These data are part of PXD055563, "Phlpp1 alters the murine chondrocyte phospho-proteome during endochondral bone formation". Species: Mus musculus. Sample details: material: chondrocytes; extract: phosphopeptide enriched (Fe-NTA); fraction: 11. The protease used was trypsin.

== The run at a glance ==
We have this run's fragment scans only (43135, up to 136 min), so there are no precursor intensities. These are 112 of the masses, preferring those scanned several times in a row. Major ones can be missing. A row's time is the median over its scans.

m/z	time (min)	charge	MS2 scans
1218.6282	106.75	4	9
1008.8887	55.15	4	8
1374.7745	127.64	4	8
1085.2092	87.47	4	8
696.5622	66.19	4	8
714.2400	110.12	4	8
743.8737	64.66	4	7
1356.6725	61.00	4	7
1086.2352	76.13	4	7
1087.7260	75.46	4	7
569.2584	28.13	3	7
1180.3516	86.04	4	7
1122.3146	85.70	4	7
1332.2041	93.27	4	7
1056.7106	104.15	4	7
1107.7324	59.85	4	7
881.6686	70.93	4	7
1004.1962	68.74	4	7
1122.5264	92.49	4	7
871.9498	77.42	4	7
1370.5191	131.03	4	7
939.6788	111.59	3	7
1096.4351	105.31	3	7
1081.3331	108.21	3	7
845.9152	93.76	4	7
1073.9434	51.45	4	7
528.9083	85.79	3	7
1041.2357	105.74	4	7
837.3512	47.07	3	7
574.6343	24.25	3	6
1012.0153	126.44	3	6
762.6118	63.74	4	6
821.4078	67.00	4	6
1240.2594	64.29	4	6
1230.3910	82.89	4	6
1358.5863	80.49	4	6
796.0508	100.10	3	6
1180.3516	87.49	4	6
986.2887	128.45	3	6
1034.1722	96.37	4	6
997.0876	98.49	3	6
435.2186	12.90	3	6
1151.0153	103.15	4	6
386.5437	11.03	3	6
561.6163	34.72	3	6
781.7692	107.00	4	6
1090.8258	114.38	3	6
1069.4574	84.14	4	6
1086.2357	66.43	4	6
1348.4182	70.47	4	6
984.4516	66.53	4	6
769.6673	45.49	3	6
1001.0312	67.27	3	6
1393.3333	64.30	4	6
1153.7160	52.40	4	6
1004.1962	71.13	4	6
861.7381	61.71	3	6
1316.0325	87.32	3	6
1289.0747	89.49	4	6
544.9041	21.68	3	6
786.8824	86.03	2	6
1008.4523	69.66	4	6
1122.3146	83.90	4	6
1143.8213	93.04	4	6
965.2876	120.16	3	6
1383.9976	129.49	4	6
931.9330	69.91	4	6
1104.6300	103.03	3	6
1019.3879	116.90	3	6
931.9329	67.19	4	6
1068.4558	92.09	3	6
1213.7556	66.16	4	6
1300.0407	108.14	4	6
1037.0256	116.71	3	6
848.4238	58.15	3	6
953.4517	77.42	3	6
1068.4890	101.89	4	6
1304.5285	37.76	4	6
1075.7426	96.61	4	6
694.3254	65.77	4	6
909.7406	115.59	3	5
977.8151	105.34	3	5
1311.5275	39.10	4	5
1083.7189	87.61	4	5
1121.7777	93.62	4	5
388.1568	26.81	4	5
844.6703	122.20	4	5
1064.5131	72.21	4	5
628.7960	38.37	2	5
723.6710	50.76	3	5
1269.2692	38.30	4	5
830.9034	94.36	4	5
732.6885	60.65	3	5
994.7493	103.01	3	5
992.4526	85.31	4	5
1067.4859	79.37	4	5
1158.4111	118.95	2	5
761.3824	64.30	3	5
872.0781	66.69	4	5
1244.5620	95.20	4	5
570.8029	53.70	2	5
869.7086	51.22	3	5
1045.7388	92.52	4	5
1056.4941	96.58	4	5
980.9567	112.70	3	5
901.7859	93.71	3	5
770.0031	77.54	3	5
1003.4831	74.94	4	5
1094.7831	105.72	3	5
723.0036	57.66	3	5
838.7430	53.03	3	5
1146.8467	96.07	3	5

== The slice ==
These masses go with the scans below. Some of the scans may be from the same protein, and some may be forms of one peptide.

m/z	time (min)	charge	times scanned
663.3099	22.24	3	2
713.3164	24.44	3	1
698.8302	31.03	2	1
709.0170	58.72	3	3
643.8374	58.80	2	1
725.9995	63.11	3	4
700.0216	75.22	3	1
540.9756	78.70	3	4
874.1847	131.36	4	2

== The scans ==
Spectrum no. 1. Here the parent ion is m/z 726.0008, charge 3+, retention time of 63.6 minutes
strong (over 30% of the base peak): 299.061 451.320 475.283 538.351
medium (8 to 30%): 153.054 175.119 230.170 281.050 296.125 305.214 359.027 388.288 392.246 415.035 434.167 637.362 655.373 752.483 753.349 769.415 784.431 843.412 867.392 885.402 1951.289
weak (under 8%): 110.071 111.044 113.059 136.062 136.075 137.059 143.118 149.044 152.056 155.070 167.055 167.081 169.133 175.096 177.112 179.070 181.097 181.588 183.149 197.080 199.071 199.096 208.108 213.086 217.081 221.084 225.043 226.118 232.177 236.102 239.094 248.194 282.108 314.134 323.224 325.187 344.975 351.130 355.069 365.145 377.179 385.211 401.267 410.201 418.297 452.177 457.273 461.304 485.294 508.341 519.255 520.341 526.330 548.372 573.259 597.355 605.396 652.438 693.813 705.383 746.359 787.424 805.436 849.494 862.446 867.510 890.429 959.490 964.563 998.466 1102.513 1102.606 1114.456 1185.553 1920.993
Fragment matches: {"538.351": "y2+", "451.320": "y1+", "475.283": "b2-H3PO4+", "305.214": "tag ion", "752.483": "y4+", "753.349": "b4-H2O+", "885.402": "b5+", "296.125": "int(PDT-H2O)", "392.246": "b1+", "867.392": "b5-H2O+", "573.259": "b2+", "964.563": "y6+", "314.134": "int(PDT)", "867.510": "y5+", "1114.456": "b7-H3PO4+", "787.424": "b5-H3PO4+", "520.341": "y2-H2O+", "849.494": "y5-H2O+"}
First choice: (tmtpro)-ST(ph)PTNC(cam)S(ph)PDTLSK(tmtpro)
Reliability: high

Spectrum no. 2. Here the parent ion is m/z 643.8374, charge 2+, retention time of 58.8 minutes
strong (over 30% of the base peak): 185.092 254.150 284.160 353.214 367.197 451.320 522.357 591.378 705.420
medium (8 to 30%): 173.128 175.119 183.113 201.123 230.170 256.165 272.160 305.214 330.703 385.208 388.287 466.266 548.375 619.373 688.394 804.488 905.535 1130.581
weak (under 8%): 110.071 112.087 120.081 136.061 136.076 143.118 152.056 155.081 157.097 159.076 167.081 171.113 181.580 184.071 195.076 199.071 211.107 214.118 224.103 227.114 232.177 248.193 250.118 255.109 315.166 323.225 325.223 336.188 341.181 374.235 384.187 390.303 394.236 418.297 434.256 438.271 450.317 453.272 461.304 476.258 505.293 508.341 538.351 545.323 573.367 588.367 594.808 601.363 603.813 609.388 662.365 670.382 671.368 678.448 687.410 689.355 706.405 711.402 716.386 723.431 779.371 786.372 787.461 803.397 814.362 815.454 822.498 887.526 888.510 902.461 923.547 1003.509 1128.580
Fragment matches: {"451.320": "y1+", "705.420": "y4-H3PO4+", "367.197": "b4-H2O+", "284.160": "b3+", "185.092": "b2+", "591.378": "y3-H3PO4+", "522.357": "y2+", "353.214": "y4-H3PO4++", "254.150": "int(AVT-H2O)", "385.208": "b4+", "173.128": "int(VT-CO)", "905.535": "y6-H3PO4+", "305.214": "tag ion", "804.488": "y5-H3PO4+", "201.123": "int(VT)", "256.165": "a3+", "183.113": "int(VT-H2O)", "466.266": "b5-H2O+", "272.160": "int(AVT)", "803.397": "y4+", "689.355": "y3+", "143.118": "int(AV-CO)", "786.372": "y4-NH3+", "157.097": "a2+", "167.081": "b2-H2O+", "171.113": "int(AV)", "214.118": "int(VN)", "453.272": "y6-H3PO4++", "315.166": "int(TVN)", "1003.509": "y6+", "902.461": "y5+"}
First choice: (ac)-AAVTVNS(ph)AK(tmtpro)
Reliability: high

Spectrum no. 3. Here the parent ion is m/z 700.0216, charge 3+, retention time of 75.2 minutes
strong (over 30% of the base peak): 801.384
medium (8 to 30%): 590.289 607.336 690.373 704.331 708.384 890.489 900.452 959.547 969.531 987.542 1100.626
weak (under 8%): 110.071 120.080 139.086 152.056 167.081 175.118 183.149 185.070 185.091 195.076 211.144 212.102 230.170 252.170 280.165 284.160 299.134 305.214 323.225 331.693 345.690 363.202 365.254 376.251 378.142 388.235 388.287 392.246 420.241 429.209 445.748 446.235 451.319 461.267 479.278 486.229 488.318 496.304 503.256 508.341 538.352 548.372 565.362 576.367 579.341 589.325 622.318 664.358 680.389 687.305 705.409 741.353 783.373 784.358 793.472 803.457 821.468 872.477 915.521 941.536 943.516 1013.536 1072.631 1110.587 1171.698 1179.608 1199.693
Fragment matches: {"801.384": "y8+", "890.489": "b6-H3PO4+", "607.336": "b3+", "708.384": "b4+", "987.542": "b7-H3PO4+", "900.452": "y9+", "704.331": "y7+", "1100.626": "b8-H3PO4+", "690.373": "b4-H2O+", "590.289": "y6+", "784.358": "y8-NH3+", "183.149": "int(PL-CO)", "821.468": "b5+", "1110.587": "y11+", "503.256": "y5+", "167.081": "int(PS-H2O)", "211.144": "int(PL)", "1013.536": "y10+", "175.118": "y1+", "446.235": "y4+", "687.305": "y7-NH3+", "392.246": "b1+", "1199.693": "b9-H3PO4+", "212.102": "int(PN)", "305.214": "tag ion", "479.278": "b2+", "429.209": "y4-NH3+", "783.373": "y8-H2O+", "579.341": "a3+", "378.142": "int(LS(ph)P)", "1179.608": "y12-H3PO4+", "680.389": "a4+", "803.457": "b5-H2O+", "589.325": "b3-H2O+", "299.134": "int(PNS)", "793.472": "a5+", "486.229": "y5-NH3+", "461.267": "b2-H2O+", "185.091": "int(PS)"}
First choice: (tmtpro)-SSQTLS(ph)PLVPNSGPSSR
Reliability: high

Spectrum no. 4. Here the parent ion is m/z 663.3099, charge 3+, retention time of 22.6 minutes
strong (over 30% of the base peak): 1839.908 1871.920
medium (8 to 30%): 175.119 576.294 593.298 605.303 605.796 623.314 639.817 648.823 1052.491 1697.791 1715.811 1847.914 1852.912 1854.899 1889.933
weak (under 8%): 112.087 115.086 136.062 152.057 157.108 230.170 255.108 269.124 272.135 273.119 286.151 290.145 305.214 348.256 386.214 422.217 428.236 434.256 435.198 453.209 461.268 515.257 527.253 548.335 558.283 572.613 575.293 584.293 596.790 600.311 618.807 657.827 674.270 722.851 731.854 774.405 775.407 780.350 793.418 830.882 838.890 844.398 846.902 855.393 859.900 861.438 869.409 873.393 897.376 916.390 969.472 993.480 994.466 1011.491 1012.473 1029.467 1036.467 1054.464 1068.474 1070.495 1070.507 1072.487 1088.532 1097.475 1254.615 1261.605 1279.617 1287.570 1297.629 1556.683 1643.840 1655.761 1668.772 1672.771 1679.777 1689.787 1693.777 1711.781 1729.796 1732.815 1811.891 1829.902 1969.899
Fragment matches: {"175.119": "y1+", "1715.811": "b13-H3PO4+", "648.823": "y11-H2O++", "576.294": "b3-H3PO4+", "861.438": "b5-H3PO4+", "1297.629": "y11-NH3+", "428.236": "y3-H2O+", "290.145": "y2+", "657.827": "y11++", "1011.491": "y9-H2O+", "722.851": "b11-H3PO4++", "674.270": "b3+", "994.466": "precursor++", "461.268": "b2-H3PO4+", "305.214": "tag ion", "157.108": "y1-H2O+", "112.087": "imm. R-NH3", "515.257": "y9++", "272.135": "y2-H2O+", "1012.473": "y9-NH3+", "273.119": "y2-NH3+"}
First choice: (tmtpro)-S(ph)SDERPVSGQDRDR
Reliability: medium
Alternatives: (tmtpro)-SS(ph)DERPVSGQDRDR (very low)
The site of the modification is ambiguous.

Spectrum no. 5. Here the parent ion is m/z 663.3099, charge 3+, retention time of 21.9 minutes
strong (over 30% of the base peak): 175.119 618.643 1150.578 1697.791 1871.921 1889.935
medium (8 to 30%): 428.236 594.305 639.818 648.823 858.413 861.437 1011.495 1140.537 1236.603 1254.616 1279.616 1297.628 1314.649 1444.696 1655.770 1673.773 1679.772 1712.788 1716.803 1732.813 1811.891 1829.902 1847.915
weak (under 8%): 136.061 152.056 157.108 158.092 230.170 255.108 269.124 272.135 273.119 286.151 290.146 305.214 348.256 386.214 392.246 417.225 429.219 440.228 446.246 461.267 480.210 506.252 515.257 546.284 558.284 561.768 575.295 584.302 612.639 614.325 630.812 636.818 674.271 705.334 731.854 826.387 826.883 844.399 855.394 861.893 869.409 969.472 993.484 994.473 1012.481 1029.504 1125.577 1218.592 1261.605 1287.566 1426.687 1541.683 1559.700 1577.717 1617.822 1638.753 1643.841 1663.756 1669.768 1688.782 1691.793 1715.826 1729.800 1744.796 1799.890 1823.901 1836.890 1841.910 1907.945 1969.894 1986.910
Fragment matches: {"175.119": "y1+", "648.823": "y11-H2O++", "858.413": "b13-H3PO4++", "1297.628": "y11-NH3+", "1444.696": "b11-H3PO4+", "861.437": "b5-H3PO4+", "428.236": "y3-H2O+", "1314.649": "y11+", "1011.495": "y9-H2O+", "1715.826": "b13-H3PO4+", "584.302": "y10-H2O++", "674.271": "b3+", "1012.481": "y9-NH3+", "272.135": "y2-H2O+", "705.334": "b4-H3PO4+", "290.146": "y2+", "1029.504": "y9+", "446.246": "y3+", "515.257": "y9++", "392.246": "b1+", "157.108": "y1-H2O+", "461.267": "b2-H3PO4+", "506.252": "y9-H2O++", "305.214": "tag ion", "273.119": "y2-NH3+", "158.092": "y1-NH3+", "480.210": "b5++", "429.219": "y3-NH3+"}
First choice: (tmtpro)-SS(ph)DERPVSGQDRDR
Reliability: fairly high
Alternatives: (tmtpro)-S(ph)SDERPVSGQDRDR (very low)
The site of the modification is ambiguous.

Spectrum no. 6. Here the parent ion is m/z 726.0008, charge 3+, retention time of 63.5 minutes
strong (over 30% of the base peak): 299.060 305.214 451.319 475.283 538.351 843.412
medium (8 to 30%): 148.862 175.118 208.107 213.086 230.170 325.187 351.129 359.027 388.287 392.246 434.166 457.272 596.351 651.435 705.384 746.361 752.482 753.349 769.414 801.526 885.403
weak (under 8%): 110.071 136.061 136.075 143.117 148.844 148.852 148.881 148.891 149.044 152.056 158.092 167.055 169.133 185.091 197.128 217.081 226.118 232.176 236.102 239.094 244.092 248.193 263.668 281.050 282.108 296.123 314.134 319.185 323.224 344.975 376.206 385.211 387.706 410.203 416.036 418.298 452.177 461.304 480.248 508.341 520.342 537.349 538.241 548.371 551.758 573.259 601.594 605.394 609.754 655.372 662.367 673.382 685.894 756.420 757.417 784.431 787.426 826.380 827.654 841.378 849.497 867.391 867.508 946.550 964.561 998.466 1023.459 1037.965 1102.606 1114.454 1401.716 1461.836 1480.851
The same precursor as scan 1 and at about the same time. Shared peaks include scan 1's b1+, b2+, b5+, y1+, y2+, y4+, y5+ and y6+.
Fragment matches: {"538.351": "y2+", "451.319": "y1+", "475.283": "b2-H3PO4+", "305.214": "tag ion", "651.435": "y3+", "752.482": "y4+", "753.349": "b4-H2O+", "885.403": "b5+", "392.246": "b1+", "296.123": "int(PDT-H2O)", "314.134": "int(PDT)", "573.259": "b2+", "867.508": "y5+", "867.391": "b5-H2O+", "1114.454": "b7-H3PO4+", "964.561": "y6+", "787.426": "b5-H3PO4+", "946.550": "y6-H2O+", "673.382": "b4-H3PO4+", "849.497": "y5-H2O+", "520.342": "y2-H2O+"}
First choice: (tmtpro)-ST(ph)PTNC(cam)S(ph)PDTLSK(tmtpro)
Reliability: high

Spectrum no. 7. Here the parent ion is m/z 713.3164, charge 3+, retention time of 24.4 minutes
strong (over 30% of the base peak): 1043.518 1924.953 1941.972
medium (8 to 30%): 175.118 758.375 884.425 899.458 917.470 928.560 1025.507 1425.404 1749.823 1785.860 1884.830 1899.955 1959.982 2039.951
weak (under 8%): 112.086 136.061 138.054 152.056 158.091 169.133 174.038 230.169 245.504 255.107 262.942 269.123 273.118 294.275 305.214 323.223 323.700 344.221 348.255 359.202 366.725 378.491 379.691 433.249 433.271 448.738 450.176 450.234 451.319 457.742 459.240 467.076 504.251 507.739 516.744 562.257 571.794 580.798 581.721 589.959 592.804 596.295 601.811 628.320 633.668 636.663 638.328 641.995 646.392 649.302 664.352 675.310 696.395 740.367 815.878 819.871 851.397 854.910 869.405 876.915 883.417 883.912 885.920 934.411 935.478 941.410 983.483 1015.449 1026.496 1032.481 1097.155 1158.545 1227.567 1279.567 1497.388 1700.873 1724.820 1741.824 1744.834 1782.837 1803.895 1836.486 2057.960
Fragment matches: {"1043.518": "y9+", "175.118": "y1+", "758.375": "y7+", "1025.507": "y9-H2O+", "562.257": "y5+", "1158.545": "y10+", "1227.567": "y11-H3PO4+", "457.742": "y8++", "740.367": "y7-H2O+", "379.691": "y7++", "305.214": "tag ion", "646.392": "b3+", "448.738": "y8-H2O++", "433.271": "b1+", "1026.496": "y9-NH3+", "112.086": "imm. R-NH3", "323.700": "b3++", "273.118": "y2-NH3+", "158.091": "y1-NH3+"}
First choice: (tmtpro)-QGRS(ph)S(ph)DERPVSGQDR
Reliability: high

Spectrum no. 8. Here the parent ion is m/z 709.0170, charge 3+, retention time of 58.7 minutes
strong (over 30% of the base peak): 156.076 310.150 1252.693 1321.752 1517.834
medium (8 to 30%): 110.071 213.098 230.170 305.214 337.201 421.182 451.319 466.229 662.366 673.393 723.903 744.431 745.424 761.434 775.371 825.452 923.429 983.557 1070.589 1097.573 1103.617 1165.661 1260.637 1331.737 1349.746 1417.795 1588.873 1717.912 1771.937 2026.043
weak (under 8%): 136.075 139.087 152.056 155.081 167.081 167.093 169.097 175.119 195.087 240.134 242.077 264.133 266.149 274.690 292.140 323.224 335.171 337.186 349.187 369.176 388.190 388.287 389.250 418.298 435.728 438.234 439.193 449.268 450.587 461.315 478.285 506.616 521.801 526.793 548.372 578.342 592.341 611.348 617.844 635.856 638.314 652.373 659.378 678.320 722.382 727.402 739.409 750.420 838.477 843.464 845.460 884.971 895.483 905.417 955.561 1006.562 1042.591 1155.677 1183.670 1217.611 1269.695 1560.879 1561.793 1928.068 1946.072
Fragment matches: {"1252.693": "b10-H3PO4+", "310.150": "y3+", "156.076": "y1+", "1517.834": "b13-H3PO4+", "1070.589": "b8+", "337.201": "b3++", "1349.746": "b11-H3PO4+", "213.098": "y2+", "983.557": "b7+", "775.371": "y8+", "673.393": "b3+", "110.071": "imm. H", "1717.912": "b15-H3PO4+", "466.229": "int(PPAAE)", "1588.873": "b14-H3PO4+", "305.214": "tag ion", "421.182": "y4-H2O+", "723.903": "b12-H3PO4++", "744.431": "b4+", "1165.661": "b9-H2O+", "337.186": "int(PPAA)", "678.320": "y7+", "292.140": "y3-H2O+", "1155.677": "a9+", "955.561": "a7+", "369.176": "int(PAAE)", "266.149": "int(PPA)", "526.793": "b8-H2O++", "461.315": "b1+", "388.190": "y8++", "1183.670": "b9+", "169.097": "int(AP)", "727.402": "b4-NH3+", "240.134": "int(APA)", "1042.591": "a8+", "439.193": "y4+", "195.087": "y2-H2O+", "155.081": "int(PG)", "592.341": "b9++"}
First choice: (tmtpro)-RPDAPAASLS(ph)PPAAEPGH
Reliability: high

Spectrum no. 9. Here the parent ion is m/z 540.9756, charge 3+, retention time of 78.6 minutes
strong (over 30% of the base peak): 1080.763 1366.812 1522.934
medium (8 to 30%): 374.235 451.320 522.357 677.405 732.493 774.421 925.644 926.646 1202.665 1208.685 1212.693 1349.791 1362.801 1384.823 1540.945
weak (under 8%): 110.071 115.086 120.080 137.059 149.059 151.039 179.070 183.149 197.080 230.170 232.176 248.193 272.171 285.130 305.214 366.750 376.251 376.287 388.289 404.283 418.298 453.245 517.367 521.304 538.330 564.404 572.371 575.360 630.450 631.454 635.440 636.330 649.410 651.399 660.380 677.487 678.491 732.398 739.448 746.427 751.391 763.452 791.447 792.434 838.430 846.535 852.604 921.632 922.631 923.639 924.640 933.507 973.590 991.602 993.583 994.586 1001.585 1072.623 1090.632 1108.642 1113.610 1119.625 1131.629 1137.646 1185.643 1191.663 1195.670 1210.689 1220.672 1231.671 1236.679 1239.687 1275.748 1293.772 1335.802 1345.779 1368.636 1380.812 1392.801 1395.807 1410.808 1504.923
Fragment matches: {"451.320": "y1+", "522.357": "y2+", "677.405": "b3-H3PO4+", "732.493": "y4+", "791.447": "b4-H3PO4+", "305.214": "tag ion", "575.360": "y7++", "846.535": "y5+", "635.440": "y3+", "1001.585": "b6-H3PO4+", "521.304": "b2-H3PO4+", "120.080": "imm. F", "1072.623": "b7-H3PO4+", "366.750": "y4++"}
First choice: (tmtpro)-S(ph)FRNPLAK(tmtpro)
Reliability: fairly high

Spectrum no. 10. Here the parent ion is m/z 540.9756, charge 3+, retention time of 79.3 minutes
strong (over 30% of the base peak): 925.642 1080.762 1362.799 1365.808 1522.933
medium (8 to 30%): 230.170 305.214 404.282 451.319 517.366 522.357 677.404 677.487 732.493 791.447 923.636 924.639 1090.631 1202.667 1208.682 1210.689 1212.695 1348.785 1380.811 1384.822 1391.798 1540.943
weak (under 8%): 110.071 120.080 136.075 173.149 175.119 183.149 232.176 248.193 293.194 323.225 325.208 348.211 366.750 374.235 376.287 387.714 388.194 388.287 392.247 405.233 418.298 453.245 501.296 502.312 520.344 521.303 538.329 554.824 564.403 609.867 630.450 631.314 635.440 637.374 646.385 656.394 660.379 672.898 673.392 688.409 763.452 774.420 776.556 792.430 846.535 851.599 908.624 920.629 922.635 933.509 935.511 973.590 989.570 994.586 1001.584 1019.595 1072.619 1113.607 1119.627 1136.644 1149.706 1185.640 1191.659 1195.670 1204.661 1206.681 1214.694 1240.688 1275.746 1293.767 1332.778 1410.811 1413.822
The same precursor as scan 9. Shared peaks include scan 9's y1+, y2+, y3+, y4+, y4++ and y5+.
Fragment matches: {"451.319": "y1+", "677.404": "b3-H3PO4+", "522.357": "y2+", "732.493": "y4+", "305.214": "tag ion", "791.447": "b4-H3PO4+", "1149.706": "y7+", "846.535": "y5+", "1072.619": "b7-H3PO4+", "635.440": "y3+", "501.296": "b6-H3PO4++", "521.303": "b2-H3PO4+", "120.080": "imm. F", "388.194": "b3++", "366.750": "y4++", "1001.584": "b6-H3PO4+"}
First choice: (tmtpro)-S(ph)FRNPLAK(tmtpro)
Reliability: fairly high

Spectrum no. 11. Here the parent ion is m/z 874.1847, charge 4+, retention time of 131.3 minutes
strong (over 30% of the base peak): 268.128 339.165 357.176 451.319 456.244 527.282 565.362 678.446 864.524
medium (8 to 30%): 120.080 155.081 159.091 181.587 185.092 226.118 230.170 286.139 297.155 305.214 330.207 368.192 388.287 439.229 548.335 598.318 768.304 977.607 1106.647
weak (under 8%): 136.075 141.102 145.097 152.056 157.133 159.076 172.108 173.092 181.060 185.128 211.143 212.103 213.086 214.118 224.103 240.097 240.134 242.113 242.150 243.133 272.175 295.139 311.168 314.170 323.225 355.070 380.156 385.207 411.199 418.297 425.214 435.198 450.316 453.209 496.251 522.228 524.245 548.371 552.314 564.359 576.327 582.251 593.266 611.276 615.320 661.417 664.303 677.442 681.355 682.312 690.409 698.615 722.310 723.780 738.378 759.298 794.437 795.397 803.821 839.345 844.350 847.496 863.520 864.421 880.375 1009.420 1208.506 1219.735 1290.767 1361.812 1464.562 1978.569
Fragment matches: {"565.362": "y2+", "339.165": "b4-H2O+", "268.128": "b3-H2O+", "357.176": "b4+", "456.244": "b5+", "678.446": "y3+", "864.524": "y4+", "451.319": "y1+", "527.282": "b6+", "159.091": "imm. W", "977.607": "y5+", "286.139": "b3+", "1106.647": "y6+", "305.214": "tag ion", "226.118": "int(PAG)", "185.092": "b2+", "155.081": "int(GP)", "598.318": "b7+", "368.192": "int(PGAAA)", "297.155": "int(PGAA)", "439.229": "int(PGAAAA)", "548.335": "y2-NH3+", "243.133": "int(LE)", "1219.735": "y7+", "173.092": "int(AT)", "1290.767": "y8+", "661.417": "y3-NH3+", "214.118": "int(AAA)", "314.170": "int(ALE)", "795.397": "b10-H2O+", "159.076": "int(GT)", "185.128": "int(AL)", "1361.812": "y9+", "738.378": "b9-H2O+", "145.097": "int(AT-CO)", "212.103": "int(GGP)", "385.207": "int(AALE)", "157.133": "int(AL-CO)", "847.496": "y4-NH3+", "242.150": "int(AVA)"}
First choice: (ac)-AATAVAAGTGS(ph)PAGTESAEGGPGAAAALELWLNK(tmtpro)
Reliability: medium
Alternatives: (ac)-AATAVAAGT(ph)GSPAGTESAEGGPGAAAALELWLNK(tmtpro) (very low)
The site of the modification is ambiguous.

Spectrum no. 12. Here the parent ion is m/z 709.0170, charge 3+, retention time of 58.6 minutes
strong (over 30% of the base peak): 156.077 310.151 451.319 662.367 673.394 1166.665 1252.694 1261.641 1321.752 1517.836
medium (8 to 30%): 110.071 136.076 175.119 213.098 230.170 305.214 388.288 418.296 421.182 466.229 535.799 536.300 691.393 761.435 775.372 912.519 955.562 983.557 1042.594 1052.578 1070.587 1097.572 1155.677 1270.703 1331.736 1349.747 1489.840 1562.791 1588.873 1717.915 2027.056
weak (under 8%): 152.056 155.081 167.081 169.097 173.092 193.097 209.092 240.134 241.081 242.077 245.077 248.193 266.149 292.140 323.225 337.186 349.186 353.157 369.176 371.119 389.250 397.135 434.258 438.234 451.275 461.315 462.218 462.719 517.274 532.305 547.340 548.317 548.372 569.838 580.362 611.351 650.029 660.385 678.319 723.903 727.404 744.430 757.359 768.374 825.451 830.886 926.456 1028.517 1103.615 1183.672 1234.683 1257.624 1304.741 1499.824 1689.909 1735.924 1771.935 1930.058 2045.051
Same precursor as scan 8 and at about the same time. The peaks in common include that scan's b7+, b8+, b9+, y1+, y2+, y3+, y7+ and y8+.
Fragment matches: {"1252.694": "b10-H3PO4+", "310.151": "y3+", "156.077": "y1+", "673.394": "b3+", "1517.836": "b13-H3PO4+", "983.557": "b7+", "1349.747": "b11-H3PO4+", "213.098": "y2+", "110.071": "imm. H", "305.214": "tag ion", "775.372": "y8+", "466.229": "int(PPAAE)", "1717.915": "b15-H3PO4+", "1588.873": "b14-H3PO4+", "1070.587": "b8+", "1052.578": "b8-H2O+", "535.799": "b8++", "955.562": "a7+", "421.182": "y4-H2O+", "1042.594": "a8+", "1155.677": "a9+", "912.519": "b6+", "1183.672": "b9+", "337.186": "int(PPAA)", "723.903": "b12-H3PO4++", "727.404": "b4-NH3+", "678.319": "y7+", "461.315": "b1+", "744.430": "b4+", "266.149": "int(PPA)", "369.176": "int(PAAE)", "757.359": "y8-H2O+", "155.081": "int(PG)", "169.097": "int(AP)", "240.134": "int(APA)", "292.140": "y3-H2O+"}
First choice: (tmtpro)-RPDAPAASLS(ph)PPAAEPGH
Reliability: high

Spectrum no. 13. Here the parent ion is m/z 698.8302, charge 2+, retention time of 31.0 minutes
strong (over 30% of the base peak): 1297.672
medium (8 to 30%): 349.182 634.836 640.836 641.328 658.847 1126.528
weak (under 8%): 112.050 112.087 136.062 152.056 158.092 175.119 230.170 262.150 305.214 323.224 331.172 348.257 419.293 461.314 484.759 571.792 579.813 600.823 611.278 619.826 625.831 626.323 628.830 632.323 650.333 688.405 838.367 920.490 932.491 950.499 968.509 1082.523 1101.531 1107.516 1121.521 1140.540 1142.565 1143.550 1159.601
Fragment matches: {"349.182": "y3+", "950.499": "b6-H3PO4+", "175.119": "y1+", "688.405": "b4-H3PO4+", "461.314": "b1+", "838.367": "y8-H3PO4+", "611.278": "y5+", "331.172": "y3-H2O+", "112.087": "imm. R-NH3", "305.214": "tag ion", "158.092": "y1-NH3+", "262.150": "y2+"}
First choice: (tmtpro)-RASS(ph)FDSSR
Reliability: low
Alternatives: (tmtpro)-RAS(ph)SFDSSR (very low)
The site of the modification is ambiguous.

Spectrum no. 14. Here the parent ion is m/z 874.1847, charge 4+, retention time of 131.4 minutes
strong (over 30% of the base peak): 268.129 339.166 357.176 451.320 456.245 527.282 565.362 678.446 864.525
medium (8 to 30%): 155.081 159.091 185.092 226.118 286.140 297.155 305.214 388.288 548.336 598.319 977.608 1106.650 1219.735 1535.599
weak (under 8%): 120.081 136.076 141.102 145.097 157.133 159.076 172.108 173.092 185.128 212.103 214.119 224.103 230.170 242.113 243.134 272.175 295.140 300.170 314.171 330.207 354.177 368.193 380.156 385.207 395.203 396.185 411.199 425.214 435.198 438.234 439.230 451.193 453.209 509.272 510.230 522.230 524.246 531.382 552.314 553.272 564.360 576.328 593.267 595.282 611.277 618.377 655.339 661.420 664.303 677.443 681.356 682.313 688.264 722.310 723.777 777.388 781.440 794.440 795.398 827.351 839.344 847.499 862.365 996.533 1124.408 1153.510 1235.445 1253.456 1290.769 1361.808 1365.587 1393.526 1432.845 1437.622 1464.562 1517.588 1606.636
Fragment matches: {"565.362": "y2+", "339.166": "b4-H2O+", "357.176": "b4+", "678.446": "y3+", "456.245": "b5+", "268.129": "b3-H2O+", "864.525": "y4+", "527.282": "b6+", "451.320": "y1+", "159.091": "imm. W", "286.140": "b3+", "977.608": "y5+", "1106.650": "y6+", "305.214": "tag ion", "226.118": "int(PAG)", "1219.735": "y7+", "548.336": "y2-NH3+", "155.081": "int(GP)", "297.155": "int(PGAA)", "598.319": "b7+", "185.092": "b2+", "439.230": "int(PGAAAA)", "1290.769": "y8+", "847.499": "y4-NH3+", "368.193": "int(PGAAA)", "272.175": "int(LW-CO)", "243.134": "int(LE)", "795.398": "b10-H2O+", "1361.808": "y9+", "661.420": "y3-NH3+", "300.170": "int(LW)", "212.103": "int(GGP)", "173.092": "int(AT)", "314.171": "int(ALE)", "185.128": "int(AL)", "438.234": "b5-H2O+", "1432.845": "y10+", "655.339": "b8+", "509.272": "b6-H2O+", "159.076": "int(GT)", "214.119": "int(AAA)", "145.097": "int(AT-CO)", "385.207": "int(AALE)", "157.133": "int(AL-CO)"}
First choice: (ac)-AATAVAAGTGS(ph)PAGTESAEGGPGAAAALELWLNK(tmtpro)
Reliability: medium
Alternatives: (ac)-AATAVAAGT(ph)GSPAGTESAEGGPGAAAALELWLNK(tmtpro) (very low)
The site of the modification is ambiguous.

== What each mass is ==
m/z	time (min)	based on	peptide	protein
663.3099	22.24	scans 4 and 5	(tmtpro)-SS(ph)DERPVSGQDRDR (site uncertain)	Snip1
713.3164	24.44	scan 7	(tmtpro)-QGRS(ph)S(ph)DERPVSGQDR	Snip1
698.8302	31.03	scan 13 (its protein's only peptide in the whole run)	(tmtpro)-RASS(ph)FDSSR (site uncertain)	Pcnx1 (rests on one peptide)
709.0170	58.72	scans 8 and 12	(tmtpro)-RPDAPAASLS(ph)PPAAEPGH	Snip1
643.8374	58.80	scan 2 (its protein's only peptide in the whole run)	(ac)-AAVTVNS(ph)AK(tmtpro)	Mthfs (rests on one peptide)
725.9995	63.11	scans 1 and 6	(tmtpro)-ST(ph)PTNC(cam)S(ph)PDTLSK(tmtpro)	Ice1
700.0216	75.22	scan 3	(tmtpro)-SSQTLS(ph)PLVPNSGPSSR	Ice1
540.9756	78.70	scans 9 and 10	(tmtpro)-S(ph)FRNPLAK(tmtpro)	Eno1
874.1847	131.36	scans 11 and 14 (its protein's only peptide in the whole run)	(ac)-AATAVAAGTGS(ph)PAGTESAEGGPGAAAALELWLNK(tmtpro) (site uncertain)	Gga2 (rests on one peptide)

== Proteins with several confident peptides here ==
- Scans 1, 3 and 6: 2 peptides of Little elongation complex subunit 1 (Ice1, E9Q286). These scans cover residues 1576-1588 and 1611-1627 of its 2241 residues.
- Scans 4, 5, 7, 8 and 12: 3 peptides of Smad nuclear-interacting protein 1 (Snip1, Q8BIZ6). These scans cover residues 41-58 and 141-157 of its 383 residues.